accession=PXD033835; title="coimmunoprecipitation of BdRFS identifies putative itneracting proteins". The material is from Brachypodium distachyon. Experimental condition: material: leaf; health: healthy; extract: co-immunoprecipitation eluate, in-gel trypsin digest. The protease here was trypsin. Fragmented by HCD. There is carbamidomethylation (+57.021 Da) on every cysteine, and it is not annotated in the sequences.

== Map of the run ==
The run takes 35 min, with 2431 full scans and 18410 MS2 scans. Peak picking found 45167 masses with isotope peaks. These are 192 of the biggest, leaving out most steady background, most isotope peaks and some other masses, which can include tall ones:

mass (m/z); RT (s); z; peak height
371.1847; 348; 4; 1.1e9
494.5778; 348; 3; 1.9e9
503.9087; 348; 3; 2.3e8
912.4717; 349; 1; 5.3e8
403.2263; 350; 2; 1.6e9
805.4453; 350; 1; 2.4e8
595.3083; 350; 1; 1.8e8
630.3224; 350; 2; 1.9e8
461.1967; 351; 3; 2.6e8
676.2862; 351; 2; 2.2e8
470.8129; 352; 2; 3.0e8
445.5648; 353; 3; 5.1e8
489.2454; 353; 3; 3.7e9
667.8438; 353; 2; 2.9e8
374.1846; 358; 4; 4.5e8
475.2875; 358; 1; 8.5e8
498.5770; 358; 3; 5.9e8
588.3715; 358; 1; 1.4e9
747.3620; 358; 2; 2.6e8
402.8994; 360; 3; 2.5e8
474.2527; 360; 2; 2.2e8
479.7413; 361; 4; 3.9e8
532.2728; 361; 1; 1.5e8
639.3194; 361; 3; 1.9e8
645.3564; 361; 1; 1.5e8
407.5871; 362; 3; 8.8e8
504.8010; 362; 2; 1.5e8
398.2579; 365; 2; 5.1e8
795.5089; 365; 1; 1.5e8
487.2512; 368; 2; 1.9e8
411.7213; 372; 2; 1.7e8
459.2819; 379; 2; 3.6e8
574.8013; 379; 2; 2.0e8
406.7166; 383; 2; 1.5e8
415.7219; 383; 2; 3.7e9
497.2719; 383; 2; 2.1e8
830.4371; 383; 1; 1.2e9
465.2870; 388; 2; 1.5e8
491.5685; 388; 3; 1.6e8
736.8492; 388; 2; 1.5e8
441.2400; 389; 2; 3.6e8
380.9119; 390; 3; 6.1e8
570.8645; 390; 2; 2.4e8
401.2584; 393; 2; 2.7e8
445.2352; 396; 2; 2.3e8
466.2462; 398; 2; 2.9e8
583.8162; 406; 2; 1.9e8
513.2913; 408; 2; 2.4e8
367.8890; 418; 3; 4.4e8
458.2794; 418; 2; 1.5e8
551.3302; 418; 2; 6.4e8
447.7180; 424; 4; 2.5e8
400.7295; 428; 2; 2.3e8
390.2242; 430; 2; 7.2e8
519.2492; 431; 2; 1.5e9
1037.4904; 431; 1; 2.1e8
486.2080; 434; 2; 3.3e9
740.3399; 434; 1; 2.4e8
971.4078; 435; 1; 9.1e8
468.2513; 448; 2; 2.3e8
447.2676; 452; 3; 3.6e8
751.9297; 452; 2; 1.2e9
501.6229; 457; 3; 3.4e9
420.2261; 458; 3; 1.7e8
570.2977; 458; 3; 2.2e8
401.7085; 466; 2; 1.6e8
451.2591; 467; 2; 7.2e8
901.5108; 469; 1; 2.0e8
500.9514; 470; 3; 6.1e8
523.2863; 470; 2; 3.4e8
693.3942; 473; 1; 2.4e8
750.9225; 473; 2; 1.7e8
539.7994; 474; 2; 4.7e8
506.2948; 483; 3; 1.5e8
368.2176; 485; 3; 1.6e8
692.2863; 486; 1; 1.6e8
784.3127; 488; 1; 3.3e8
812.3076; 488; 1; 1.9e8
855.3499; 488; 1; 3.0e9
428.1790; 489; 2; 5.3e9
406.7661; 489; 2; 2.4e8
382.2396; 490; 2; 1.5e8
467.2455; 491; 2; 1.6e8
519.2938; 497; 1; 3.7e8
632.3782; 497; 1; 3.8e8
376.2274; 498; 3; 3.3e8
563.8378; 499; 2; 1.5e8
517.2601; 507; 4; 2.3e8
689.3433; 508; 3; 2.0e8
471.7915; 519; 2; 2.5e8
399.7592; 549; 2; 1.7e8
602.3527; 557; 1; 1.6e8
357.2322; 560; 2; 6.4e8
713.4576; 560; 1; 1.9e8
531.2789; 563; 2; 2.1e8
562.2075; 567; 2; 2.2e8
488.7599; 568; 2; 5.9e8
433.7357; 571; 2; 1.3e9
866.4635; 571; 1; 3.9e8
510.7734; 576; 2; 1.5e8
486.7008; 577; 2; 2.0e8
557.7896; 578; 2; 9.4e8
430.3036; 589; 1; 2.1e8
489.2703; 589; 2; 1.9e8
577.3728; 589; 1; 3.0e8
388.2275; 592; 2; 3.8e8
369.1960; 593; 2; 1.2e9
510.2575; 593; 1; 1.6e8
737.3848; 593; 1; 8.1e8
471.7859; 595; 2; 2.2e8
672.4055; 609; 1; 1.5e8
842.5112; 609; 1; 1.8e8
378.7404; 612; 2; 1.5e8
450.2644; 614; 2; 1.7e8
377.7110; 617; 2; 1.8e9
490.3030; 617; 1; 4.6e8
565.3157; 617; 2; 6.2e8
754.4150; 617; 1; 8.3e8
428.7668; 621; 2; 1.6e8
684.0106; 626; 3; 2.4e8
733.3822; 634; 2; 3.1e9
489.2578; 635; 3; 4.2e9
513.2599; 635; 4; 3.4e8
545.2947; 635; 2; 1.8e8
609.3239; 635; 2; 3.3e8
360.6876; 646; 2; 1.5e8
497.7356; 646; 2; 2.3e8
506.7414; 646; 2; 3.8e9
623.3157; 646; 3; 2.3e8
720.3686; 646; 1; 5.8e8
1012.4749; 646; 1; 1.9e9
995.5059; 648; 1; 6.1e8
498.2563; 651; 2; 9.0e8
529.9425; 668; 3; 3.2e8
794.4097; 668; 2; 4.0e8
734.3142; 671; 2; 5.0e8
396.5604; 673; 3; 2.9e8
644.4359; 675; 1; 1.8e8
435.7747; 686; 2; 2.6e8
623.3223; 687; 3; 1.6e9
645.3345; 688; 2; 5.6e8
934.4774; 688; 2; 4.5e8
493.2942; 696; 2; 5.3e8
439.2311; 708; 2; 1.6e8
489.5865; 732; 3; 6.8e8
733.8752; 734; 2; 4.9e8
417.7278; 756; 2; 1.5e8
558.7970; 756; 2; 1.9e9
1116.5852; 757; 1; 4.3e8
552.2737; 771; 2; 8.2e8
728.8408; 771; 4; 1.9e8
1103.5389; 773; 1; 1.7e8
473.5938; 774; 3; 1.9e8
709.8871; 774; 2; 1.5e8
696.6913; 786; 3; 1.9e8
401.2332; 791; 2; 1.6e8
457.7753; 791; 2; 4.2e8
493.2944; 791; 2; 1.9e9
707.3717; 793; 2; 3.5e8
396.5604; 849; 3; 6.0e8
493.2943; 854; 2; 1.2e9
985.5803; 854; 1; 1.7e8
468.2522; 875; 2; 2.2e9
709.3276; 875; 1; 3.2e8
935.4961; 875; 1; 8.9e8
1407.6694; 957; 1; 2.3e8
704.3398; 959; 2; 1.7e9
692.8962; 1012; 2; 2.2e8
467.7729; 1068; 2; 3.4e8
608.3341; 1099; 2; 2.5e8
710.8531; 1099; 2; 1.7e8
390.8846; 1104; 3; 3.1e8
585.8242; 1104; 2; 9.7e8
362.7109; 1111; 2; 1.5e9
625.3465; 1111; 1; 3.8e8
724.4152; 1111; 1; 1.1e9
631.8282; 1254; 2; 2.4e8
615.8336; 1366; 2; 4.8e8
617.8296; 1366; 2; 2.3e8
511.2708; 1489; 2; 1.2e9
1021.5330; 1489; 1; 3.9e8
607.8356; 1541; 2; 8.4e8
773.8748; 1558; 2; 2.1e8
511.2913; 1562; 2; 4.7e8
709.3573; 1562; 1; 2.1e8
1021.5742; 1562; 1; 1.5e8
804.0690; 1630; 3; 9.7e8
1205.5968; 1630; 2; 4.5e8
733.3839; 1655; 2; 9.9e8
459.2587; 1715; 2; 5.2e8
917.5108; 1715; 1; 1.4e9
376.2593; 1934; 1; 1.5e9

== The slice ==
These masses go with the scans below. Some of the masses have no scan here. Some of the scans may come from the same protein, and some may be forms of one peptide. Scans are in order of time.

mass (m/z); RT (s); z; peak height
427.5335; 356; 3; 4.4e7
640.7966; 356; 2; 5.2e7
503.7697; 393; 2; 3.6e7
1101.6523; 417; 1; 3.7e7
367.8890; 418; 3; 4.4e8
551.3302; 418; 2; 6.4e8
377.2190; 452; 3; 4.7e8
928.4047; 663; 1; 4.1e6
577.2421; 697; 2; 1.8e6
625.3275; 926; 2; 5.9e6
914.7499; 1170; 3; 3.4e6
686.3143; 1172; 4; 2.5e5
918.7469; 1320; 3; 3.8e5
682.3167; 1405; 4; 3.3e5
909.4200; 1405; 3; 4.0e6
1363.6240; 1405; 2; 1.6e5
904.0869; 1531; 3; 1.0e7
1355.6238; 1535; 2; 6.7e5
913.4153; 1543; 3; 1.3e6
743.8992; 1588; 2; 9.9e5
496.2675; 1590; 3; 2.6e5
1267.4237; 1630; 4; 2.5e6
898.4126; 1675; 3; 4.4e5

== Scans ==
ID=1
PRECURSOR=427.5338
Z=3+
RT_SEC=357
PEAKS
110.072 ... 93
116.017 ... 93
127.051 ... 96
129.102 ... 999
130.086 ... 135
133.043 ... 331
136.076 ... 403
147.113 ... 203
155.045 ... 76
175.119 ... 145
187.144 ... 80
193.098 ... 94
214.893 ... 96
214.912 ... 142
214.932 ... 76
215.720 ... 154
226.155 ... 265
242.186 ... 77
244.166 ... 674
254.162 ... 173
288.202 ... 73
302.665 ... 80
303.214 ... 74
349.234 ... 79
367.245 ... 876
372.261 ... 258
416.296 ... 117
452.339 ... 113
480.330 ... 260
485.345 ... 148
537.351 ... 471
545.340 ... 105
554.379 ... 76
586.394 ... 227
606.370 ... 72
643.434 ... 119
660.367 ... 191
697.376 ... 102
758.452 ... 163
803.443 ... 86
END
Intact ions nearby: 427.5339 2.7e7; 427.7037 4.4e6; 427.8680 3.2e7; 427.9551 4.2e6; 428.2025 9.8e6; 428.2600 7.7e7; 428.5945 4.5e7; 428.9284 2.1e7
Leading candidate: NGNDGYDEIRK [0.99]
Peak identities: y1-H2O at 129.102, y1-NH3 at 130.086, Y immonium at 136.076, y1 at 147.113, b2-NH3 at 155.045, y2 at 303.214, y3 at 416.296, y4 at 545.340, y5 at 660.367

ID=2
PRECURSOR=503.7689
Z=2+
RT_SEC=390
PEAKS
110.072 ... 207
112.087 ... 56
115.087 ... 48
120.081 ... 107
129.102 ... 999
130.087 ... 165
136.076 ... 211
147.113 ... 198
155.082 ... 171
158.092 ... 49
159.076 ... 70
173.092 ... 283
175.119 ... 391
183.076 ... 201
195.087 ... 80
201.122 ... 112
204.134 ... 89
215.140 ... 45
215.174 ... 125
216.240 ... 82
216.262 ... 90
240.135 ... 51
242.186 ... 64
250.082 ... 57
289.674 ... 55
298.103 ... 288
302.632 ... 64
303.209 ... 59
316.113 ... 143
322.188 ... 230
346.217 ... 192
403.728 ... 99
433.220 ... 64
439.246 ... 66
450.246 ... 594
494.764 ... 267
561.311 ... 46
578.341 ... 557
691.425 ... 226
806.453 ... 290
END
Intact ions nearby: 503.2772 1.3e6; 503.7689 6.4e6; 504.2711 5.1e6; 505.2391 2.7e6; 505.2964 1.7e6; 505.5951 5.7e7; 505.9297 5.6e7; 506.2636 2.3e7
Leading candidate: EADLKQFR [0.99]
Peak identities: R-NH3 immonium at 112.087, F immonium at 120.081, y1-NH3 at 158.092, a2 at 173.092, y1 at 175.119, b2-H2O at 183.076, int LK at 242.186, y4²⁺ at 289.674, b3-H2O at 298.103, b3 at 316.113, y2 at 322.188, y5²⁺ at 346.217, y6²⁺ at 403.728, y3-NH3 at 433.220, y7²⁺ at 439.246, y3 at 450.246, p-H2O²⁺ at 494.764, y4-NH3 at 561.311, y4 at 578.341, y5 at 691.425, y6 at 806.453

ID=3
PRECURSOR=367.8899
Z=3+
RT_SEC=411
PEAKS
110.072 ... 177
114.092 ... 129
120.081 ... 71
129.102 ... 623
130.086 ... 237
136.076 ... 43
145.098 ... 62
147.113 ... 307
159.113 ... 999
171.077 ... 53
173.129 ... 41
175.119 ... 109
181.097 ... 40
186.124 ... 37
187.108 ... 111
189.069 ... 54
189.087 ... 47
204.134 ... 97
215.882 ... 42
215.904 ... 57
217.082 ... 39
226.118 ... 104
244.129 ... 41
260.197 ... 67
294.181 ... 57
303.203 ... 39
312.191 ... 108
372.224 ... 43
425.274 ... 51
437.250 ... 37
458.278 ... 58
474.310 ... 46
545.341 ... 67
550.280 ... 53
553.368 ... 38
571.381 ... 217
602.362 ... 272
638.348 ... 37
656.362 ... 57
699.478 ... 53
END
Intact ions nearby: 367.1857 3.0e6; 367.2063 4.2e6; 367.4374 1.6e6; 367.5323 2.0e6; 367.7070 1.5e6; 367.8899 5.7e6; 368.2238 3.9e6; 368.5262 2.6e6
Leading candidate: SVTDKPTLIK [0.99]
Peak identities: y1-H2O at 129.102, y1-NH3 at 130.086, y1 at 147.113, a2 at 159.113, b2 at 187.108, int TD-CO at 189.087, int TD at 217.082, int DK at 244.129, y2 at 260.197, int PTL-H2O at 294.181, int PTL at 312.191, int PTLI at 425.274, y8²⁺ at 458.278, y5-H2O at 553.368, y5 at 571.381, y6 at 699.478

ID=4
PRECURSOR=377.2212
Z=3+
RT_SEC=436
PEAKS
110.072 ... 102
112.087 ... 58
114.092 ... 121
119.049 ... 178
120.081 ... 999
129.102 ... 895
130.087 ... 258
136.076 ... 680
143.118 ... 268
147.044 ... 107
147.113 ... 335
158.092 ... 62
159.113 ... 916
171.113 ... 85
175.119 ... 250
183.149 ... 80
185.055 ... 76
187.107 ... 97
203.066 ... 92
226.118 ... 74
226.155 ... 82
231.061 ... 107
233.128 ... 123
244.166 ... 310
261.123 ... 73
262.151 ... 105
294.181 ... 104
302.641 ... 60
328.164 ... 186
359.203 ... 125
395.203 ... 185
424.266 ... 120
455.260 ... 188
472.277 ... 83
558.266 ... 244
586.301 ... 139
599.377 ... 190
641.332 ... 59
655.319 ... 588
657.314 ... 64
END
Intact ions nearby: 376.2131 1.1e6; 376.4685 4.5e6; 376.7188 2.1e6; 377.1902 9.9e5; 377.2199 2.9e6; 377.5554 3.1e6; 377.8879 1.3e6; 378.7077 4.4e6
Leading candidate: SVTDKPT(fo)LIK [0.35]
Peak identities: y1-H2O at 129.102, y1-NH3 at 130.087, y1 at 147.113, a2 at 159.113, b2 at 187.107, y8²⁺ at 472.277, y5 at 599.377

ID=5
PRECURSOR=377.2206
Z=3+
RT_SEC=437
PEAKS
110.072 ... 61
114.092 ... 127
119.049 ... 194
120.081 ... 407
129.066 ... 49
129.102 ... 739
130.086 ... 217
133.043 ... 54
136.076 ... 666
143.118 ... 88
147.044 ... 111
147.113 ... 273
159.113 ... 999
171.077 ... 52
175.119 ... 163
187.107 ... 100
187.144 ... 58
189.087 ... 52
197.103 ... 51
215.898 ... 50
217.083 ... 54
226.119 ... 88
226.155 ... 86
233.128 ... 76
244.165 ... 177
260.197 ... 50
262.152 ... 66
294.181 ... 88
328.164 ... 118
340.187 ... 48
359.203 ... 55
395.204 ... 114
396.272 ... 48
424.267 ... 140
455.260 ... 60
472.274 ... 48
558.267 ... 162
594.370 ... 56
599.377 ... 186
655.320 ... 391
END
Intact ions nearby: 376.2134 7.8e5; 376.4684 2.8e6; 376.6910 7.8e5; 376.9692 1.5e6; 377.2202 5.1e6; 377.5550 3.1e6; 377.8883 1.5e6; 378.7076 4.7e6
Against scan 3, this peptide measures about 27.99 Da heavier. The peaks in common include that scan's b2, y1 and y2. Moved by the same mass, divided by the ion's charge: that scan's y5 to 599.377, y8²⁺ to 472.274.
Leading candidate: SVTDKPT(fo)LIK [0.85]
Peak identities: y1-H2O at 129.102, y1-NH3 at 130.086, y1 at 147.113, a2 at 159.113, b2 at 187.107, y3²⁺ at 187.144, y2 at 260.197, int PT(fo)L at 340.187, y8²⁺ at 472.274, y5 at 599.377

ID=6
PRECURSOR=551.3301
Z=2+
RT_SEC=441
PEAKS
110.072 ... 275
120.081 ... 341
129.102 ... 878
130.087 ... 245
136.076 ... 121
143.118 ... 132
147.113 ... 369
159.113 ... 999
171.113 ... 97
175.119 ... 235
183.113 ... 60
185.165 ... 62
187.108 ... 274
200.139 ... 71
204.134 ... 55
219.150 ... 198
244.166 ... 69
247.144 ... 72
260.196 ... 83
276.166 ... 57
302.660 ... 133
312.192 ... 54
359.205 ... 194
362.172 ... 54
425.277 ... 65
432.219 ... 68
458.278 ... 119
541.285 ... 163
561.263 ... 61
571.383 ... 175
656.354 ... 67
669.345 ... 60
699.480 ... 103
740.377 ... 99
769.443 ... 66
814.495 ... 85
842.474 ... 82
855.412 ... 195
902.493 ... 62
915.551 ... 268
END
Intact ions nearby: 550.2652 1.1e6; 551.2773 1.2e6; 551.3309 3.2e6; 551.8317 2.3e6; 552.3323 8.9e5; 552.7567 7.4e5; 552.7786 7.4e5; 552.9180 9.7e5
The same neutral mass as scan 3, at another charge. The peaks in common include scan 3's b2, y1, y2, y5, y6 and y8²⁺.
Leading candidate: SVTDKPTLIK [0.99]
Peak identities: y1-H2O at 129.102, y1-NH3 at 130.087, y1 at 147.113, a2 at 159.113, b2 at 187.108, y2 at 260.196, int PTL at 312.192, int PTLI at 425.277, y8²⁺ at 458.278, y5 at 571.383, y6 at 699.480, y7 at 814.495, b8 at 842.474, y8 at 915.551

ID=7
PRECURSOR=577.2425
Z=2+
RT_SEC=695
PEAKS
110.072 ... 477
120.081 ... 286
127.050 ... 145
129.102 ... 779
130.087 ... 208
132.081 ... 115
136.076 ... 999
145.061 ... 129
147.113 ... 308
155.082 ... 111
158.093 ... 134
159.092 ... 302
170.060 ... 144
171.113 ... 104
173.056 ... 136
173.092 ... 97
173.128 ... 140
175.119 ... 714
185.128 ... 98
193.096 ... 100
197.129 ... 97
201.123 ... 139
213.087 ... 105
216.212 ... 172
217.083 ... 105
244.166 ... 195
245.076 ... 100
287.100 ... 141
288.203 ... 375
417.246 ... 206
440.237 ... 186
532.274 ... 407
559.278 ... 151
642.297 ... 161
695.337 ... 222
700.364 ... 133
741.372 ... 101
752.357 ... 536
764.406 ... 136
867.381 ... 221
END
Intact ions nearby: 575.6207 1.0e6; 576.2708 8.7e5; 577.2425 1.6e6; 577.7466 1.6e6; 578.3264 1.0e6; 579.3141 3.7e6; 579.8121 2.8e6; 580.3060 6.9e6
Leading candidate: N(deam)GNDGYDEIR [0.98]
Peak identities: Y immonium at 136.076, a2 at 145.061, y1-NH3 at 158.093, b2 at 173.056, y1 at 175.119, int DE-CO at 217.083, int DE at 245.076, b3 at 287.100, y2 at 288.203, y3 at 417.246, y4 at 532.274, y5 at 695.337, y6 at 752.357, y7 at 867.381

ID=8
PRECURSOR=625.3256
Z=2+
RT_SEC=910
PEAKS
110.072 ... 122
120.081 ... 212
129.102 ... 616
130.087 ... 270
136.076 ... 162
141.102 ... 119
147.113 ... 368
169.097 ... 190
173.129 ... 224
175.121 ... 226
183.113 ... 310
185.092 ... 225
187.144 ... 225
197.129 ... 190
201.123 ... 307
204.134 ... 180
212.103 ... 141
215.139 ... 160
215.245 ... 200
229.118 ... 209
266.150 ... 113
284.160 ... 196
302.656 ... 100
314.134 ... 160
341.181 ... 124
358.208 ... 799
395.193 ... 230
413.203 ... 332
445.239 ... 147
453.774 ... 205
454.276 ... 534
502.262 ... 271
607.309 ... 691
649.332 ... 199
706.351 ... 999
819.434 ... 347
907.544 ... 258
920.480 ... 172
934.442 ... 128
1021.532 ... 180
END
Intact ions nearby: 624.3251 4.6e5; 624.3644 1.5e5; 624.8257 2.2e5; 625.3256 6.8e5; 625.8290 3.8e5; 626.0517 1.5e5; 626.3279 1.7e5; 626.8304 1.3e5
Leading candidate: VT(fo)TTIGFGSPNK [0.55]; (fo)-VTTTIGFGSPNK [0.20]; VTT(fo)TIGFGSPNK [0.10]
The peaks do not settle the modification site.
Peak identities for the first candidate: F immonium at 120.081, y1-H2O at 129.102, y1-NH3 at 130.087, y1 at 147.113, int SP at 185.092, int TI-CO at 187.144, int TI-H2O at 197.129, a2 at 201.123, int PN at 212.103, int TI at 215.139, b2 at 229.118, y3-NH3 at 341.181, y3 at 358.208, b4-H2O at 413.203, y4 at 445.239, y5 at 502.262, y6 at 649.332, y7 at 706.351, y8 at 819.434, y9 at 920.480, y10 at 1021.532

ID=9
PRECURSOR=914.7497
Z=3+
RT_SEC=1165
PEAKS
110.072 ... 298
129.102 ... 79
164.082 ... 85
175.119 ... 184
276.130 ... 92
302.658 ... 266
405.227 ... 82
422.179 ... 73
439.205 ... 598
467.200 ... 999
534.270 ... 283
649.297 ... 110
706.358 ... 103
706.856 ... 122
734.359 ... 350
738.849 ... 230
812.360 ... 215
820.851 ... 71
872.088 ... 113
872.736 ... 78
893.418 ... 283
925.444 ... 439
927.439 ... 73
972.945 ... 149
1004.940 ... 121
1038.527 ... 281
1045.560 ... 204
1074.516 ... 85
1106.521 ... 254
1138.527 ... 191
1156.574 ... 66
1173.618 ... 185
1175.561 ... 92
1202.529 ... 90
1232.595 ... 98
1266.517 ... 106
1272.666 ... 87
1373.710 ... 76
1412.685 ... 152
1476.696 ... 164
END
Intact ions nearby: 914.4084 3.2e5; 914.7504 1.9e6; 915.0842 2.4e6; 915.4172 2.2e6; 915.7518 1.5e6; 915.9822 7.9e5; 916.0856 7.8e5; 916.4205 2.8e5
Leading candidate: ANSGHPGLPM(ox)GCAPM(ox)GHILYDEVMR [0.90]
Peak identities: H immonium at 110.072, y1 at 175.119, y3 at 405.227, a5 at 439.205, b5 at 467.200, y4 at 534.270, y5 at 649.297, a8 at 706.358, y12-CH4SO²⁺ at 706.856, b8 at 734.359, y12²⁺ at 738.849, y6 at 812.360, p-CH4SO³⁺ at 893.418, y7 at 925.444, y17-CH4SO²⁺ at 972.945, y17²⁺ at 1004.940, y8 at 1038.527, y20-CH4SO²⁺ at 1106.521, y20²⁺ at 1138.527, b13-CH4SO at 1202.529, y12 at 1476.696

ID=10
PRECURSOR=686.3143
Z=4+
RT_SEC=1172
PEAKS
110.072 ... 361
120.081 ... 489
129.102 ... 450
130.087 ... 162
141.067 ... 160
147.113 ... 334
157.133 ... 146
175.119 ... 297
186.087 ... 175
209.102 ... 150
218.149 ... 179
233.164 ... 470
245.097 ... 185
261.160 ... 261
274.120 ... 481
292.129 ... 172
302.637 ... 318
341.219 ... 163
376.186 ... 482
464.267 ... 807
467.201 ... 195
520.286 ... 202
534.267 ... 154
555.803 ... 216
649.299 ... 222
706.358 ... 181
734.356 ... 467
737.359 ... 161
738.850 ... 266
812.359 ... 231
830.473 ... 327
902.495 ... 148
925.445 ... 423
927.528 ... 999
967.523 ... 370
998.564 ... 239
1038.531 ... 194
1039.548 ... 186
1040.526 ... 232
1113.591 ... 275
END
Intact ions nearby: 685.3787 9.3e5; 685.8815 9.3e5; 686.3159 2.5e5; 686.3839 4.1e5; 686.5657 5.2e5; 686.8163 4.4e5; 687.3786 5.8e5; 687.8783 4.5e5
The same neutral mass as scan 9, in a different charge state and at about the same time. Shared peaks include that scan's b8, y1, y4, y5, y6, y7, y8 and y12²⁺.
Leading candidate: ANSGHPGLPM(ox)GCAPM(ox)GHILYDEVMR [0.90]
Peak identities: H immonium at 110.072, y1 at 175.119, b2 at 186.087, b6-NH3²⁺ at 274.120, b5 at 467.201, y4 at 534.267, y5 at 649.299, a8 at 706.358, b8 at 734.356, y12²⁺ at 738.850, y6 at 812.359, y7 at 925.445, y8 at 1038.531

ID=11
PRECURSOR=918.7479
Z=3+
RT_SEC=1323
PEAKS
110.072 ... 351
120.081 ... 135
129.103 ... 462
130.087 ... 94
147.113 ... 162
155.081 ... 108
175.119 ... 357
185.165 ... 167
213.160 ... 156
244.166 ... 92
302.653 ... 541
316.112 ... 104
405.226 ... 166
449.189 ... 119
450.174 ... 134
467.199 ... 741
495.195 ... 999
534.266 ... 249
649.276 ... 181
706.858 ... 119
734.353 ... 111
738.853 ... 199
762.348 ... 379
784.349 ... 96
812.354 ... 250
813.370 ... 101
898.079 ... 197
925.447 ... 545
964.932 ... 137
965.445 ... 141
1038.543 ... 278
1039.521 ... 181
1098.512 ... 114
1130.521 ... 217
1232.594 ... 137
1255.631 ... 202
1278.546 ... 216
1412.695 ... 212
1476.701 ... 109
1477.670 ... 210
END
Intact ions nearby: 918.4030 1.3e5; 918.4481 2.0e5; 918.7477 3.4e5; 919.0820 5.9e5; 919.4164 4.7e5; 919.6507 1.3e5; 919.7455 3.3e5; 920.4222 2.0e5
Leading candidate: ANS(fo)GHPGLPMGCAPM(ox)GHILYDEVMR [0.20]; (fo)-ANSGHPGLPMGCAPM(ox)GHILYDEVMR [0.20]
The peaks do not settle the modification site.
Peak identities for the first candidate: H immonium at 110.072, int PG at 155.081, y1 at 175.119, y3 at 405.226, a5 at 467.199, b5 at 495.195, y4 at 534.266, b7 at 649.276, y12-CH4SO²⁺ at 706.858, a8 at 734.353, y12²⁺ at 738.853, b8 at 762.348, y6 at 812.354, y7 at 925.447, y8 at 1038.543, y20²⁺ at 1130.521, y10 at 1232.594, b13 at 1278.546, y12-CH4SO at 1412.695, y12 at 1476.701

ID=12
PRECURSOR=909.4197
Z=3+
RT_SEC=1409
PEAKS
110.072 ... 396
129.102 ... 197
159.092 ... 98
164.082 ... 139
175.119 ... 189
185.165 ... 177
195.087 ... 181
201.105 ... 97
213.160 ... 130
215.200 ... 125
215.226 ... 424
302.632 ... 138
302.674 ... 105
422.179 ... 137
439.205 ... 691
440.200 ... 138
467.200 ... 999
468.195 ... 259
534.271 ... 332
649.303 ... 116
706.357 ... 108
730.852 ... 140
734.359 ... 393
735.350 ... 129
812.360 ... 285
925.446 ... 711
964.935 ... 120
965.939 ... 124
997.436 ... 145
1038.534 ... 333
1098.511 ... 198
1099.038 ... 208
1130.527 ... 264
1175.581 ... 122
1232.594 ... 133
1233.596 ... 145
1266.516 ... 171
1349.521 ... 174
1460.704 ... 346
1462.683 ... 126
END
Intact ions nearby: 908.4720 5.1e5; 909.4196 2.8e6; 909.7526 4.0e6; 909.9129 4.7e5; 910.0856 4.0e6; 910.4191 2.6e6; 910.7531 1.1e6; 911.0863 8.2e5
Against scan 9, this peptide measures about 15.99 Da lighter. Recurring here: scan 9's b5, b8, y1, y4, y5, y6, y7 and y8. Shifted by that mass, divided by the ion's charge: scan 9's y12 to 1460.704, y12²⁺ to 730.852, y20²⁺ to 1130.527.
Leading candidate: ANSGHPGLPM(ox)GCAPMGHILYDEVMR [0.90]
Peak identities: H immonium at 110.072, y1 at 175.119, int GH at 195.087, b7-NH3²⁺ at 302.632, a5 at 439.205, b5 at 467.200, y4 at 534.271, y5 at 649.303, y12²⁺ at 730.852, b8 at 734.359, y6 at 812.360, y7 at 925.446, y8 at 1038.534, y20²⁺ at 1130.527, y9 at 1175.581, y10 at 1232.594, y10+i at 1233.596, b13 at 1266.516, y12 at 1460.704

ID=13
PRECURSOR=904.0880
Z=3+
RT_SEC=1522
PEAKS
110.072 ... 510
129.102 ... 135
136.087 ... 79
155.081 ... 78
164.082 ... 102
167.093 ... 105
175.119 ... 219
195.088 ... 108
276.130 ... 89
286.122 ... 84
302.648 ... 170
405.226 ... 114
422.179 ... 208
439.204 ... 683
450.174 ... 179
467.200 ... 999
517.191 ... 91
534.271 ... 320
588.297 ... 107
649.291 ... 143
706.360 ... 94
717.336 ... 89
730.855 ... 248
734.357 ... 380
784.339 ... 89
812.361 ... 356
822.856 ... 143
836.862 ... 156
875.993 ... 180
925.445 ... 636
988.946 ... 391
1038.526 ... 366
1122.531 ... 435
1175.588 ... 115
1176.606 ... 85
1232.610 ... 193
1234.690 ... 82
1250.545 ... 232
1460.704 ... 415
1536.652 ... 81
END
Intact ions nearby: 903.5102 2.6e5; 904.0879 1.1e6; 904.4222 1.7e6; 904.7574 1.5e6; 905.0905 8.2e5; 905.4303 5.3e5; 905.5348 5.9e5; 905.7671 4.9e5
Compared with scan 12, the neutral mass is about 16.00 Da lighter. Shared peaks include scan 12's y5, y6, y7, y8, y9, y10, y12 and y12²⁺. Shifted by that mass, divided by the ion's charge: scan 12's b13 to 1250.545, y20²⁺ to 1122.531.
Leading candidate: ANSGHPGLPMGCAPMGHILYDEVMR [0.99]
Peak identities: H immonium at 110.072, int PG at 155.081, int GH-CO at 167.093, y1 at 175.119, int GH at 195.088, int PMG at 286.122, y3 at 405.226, a5 at 439.204, b5-NH3 at 450.174, b5 at 467.200, int PMGCA at 517.191, y4 at 534.271, y9²⁺ at 588.297, y5 at 649.291, a8 at 706.360, b8-NH3 at 717.336, y12²⁺ at 730.855, b8 at 734.357, y6 at 812.361, b17²⁺ at 836.862, y7 at 925.445, y17²⁺ at 988.946, y8 at 1038.526, y20²⁺ at 1122.531, y9 at 1175.588, y10 at 1232.610, b13 at 1250.545, y12 at 1460.704

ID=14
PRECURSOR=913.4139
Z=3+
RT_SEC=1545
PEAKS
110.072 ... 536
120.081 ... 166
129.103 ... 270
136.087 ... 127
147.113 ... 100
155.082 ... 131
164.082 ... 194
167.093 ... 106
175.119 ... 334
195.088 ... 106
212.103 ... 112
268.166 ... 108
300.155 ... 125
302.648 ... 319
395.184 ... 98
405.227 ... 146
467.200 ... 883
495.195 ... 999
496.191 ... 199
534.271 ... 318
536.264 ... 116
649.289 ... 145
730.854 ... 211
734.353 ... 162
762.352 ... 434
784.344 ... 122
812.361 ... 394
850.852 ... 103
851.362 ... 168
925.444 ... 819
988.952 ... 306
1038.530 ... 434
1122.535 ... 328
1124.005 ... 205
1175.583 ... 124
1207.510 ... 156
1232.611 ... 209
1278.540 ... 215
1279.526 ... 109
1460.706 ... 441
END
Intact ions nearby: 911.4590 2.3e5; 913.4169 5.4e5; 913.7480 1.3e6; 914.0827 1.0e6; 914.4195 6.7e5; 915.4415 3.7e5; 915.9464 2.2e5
Compared with scan 13, the neutral mass is about 27.98 Da heavier. The peaks in common include that scan's y7, y8, y9, y10, y12, y12²⁺, y17²⁺ and y20²⁺. Moved by the same mass, divided by the ion's charge: that scan's b8 to 762.352, b13 to 1278.540, b17²⁺ to 850.852.
Leading candidate: ANS(fo)GHPGLPMGCAPMGHILYDEVMR [0.65]; (fo)-ANSGHPGLPMGCAPMGHILYDEVMR [0.15]
The peaks do not settle the modification site.
Peak identities for the first candidate: H immonium at 110.072, int PG at 155.082, int GH-CO at 167.093, y1 at 175.119, int GH at 195.088, int PGL at 268.166, y3 at 405.227, a5 at 467.200, b5 at 495.195, y4 at 534.271, int PMGHI at 536.264, y5 at 649.289, y12²⁺ at 730.854, b8 at 762.352, y6 at 812.361, b17²⁺ at 850.852, y7 at 925.444, y17²⁺ at 988.952, y8 at 1038.530, y20²⁺ at 1122.535, y9 at 1175.583, b12 at 1207.510, y10 at 1232.611, b13 at 1278.540, y12 at 1460.706

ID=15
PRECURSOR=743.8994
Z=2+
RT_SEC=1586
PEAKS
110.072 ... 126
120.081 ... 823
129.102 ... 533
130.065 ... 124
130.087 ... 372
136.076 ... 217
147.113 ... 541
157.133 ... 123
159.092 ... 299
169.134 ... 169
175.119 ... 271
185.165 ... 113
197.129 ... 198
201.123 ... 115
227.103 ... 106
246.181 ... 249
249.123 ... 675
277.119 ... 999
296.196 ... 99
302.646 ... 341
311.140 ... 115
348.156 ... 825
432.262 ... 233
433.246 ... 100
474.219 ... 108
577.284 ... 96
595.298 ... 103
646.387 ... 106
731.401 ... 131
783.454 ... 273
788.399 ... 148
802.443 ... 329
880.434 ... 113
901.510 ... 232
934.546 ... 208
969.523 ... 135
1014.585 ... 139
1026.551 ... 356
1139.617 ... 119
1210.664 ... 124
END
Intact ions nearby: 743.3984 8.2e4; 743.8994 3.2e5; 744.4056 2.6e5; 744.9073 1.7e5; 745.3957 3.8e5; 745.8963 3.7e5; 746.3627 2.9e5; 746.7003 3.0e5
Leading candidate: FEALGWHTIWVK [0.99]
Peak identities: H immonium at 110.072, F immonium at 120.081, y1-H2O at 129.102, y1-NH3 at 130.087, y1 at 147.113, W immonium at 159.092, y2 at 246.181, a2 at 249.123, b2 at 277.119, b3 at 348.156, y3 at 432.262, y5 at 646.387, y6 at 783.454, y7 at 969.523, y8 at 1026.551, y9 at 1139.617, y10 at 1210.664

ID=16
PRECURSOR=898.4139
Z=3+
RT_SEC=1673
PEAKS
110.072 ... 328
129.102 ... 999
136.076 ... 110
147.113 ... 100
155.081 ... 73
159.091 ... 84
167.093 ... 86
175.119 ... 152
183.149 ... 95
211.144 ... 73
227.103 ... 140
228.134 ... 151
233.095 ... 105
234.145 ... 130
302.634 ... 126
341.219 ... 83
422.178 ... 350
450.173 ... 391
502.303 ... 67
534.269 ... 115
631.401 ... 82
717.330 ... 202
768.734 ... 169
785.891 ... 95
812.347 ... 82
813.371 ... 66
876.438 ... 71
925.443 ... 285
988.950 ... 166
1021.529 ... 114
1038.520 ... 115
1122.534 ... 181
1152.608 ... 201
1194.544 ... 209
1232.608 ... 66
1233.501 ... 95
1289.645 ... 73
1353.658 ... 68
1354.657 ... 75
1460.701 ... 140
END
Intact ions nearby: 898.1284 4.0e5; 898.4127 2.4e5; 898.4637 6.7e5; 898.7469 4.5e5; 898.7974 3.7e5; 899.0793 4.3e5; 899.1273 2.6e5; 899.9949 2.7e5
Leading candidate: AN(-nh3)SGHPGLPMGCAPMGHILYDEVMR [0.35]
Peak identities: H immonium at 110.072, Y immonium at 136.076, int PG at 155.081, y1 at 175.119, int LP-CO at 183.149, int LP at 211.144, a5 at 422.178, b5 at 450.173, y4 at 534.269, b8 at 717.330, y7 at 925.443, y17²⁺ at 988.950, y8 at 1038.520, y20²⁺ at 1122.534, b23²⁺ at 1194.544, y10 at 1232.608, b13 at 1233.501, y12 at 1460.701

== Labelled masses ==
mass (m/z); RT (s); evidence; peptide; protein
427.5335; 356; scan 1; NGNDGYDEIRK; transketolase (I1H1V5)
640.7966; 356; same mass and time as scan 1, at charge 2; NGNDGYDEIRK; transketolase (I1H1V5)
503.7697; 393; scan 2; EADLKQFR; transketolase (I1H1V5)
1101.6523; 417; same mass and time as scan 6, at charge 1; SVTDKPTLIK; transketolase (I1H1V5)
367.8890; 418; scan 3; SVTDKPTLIK; transketolase (I1H1V5)
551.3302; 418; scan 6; SVTDKPTLIK; transketolase (I1H1V5)
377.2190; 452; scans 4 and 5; SVTDKPT(fo)LIK; transketolase (I1H1V5)
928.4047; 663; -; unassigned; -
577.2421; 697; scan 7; N(deam)GNDGYDEIR; transketolase (I1H1V5)
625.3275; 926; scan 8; VT(fo)TTIGFGSPNK (site uncertain); transketolase (I1H1V5)
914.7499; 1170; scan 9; ANSGHPGLPM(ox)GCAPM(ox)GHILYDEVMR; transketolase (I1H1V5)
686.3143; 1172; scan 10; ANSGHPGLPM(ox)GCAPM(ox)GHILYDEVMR; transketolase (I1H1V5)
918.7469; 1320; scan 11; ANS(fo)GHPGLPMGCAPM(ox)GHILYDEVMR (only a guess); transketolase (I1H1V5), if the peptide is right
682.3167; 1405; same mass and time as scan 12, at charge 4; ANSGHPGLPM(ox)GCAPMGHILYDEVMR; transketolase (I1H1V5)
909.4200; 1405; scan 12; ANSGHPGLPM(ox)GCAPMGHILYDEVMR; transketolase (I1H1V5)
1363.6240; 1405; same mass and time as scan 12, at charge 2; ANSGHPGLPM(ox)GCAPMGHILYDEVMR; transketolase (I1H1V5)
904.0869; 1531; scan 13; ANSGHPGLPMGCAPMGHILYDEVMR; transketolase (I1H1V5)
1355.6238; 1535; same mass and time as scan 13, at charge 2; ANSGHPGLPMGCAPMGHILYDEVMR; transketolase (I1H1V5)
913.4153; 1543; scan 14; ANS(fo)GHPGLPMGCAPMGHILYDEVMR (site uncertain); transketolase (I1H1V5)
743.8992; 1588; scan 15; FEALGWHTIWVK; transketolase (I1H1V5)
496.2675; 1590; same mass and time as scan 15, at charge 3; FEALGWHTIWVK; transketolase (I1H1V5)
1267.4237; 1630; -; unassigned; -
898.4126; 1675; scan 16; AN(-nh3)SGHPGLPMGCAPMGHILYDEVMR (only a guess); transketolase (I1H1V5), if the peptide is right

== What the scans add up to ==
- Scans 1, 2, 3, 5, 6, 7, 8, 9, 10, 12, 13, 14 and 15: 7 peptides of transketolase (LOC100837200, I1H1V5). These scans cover residues 100-124, 163-170, 284-306 and 313-334 of its 741 residues. Scans 4, 11 and 16 may belong here too.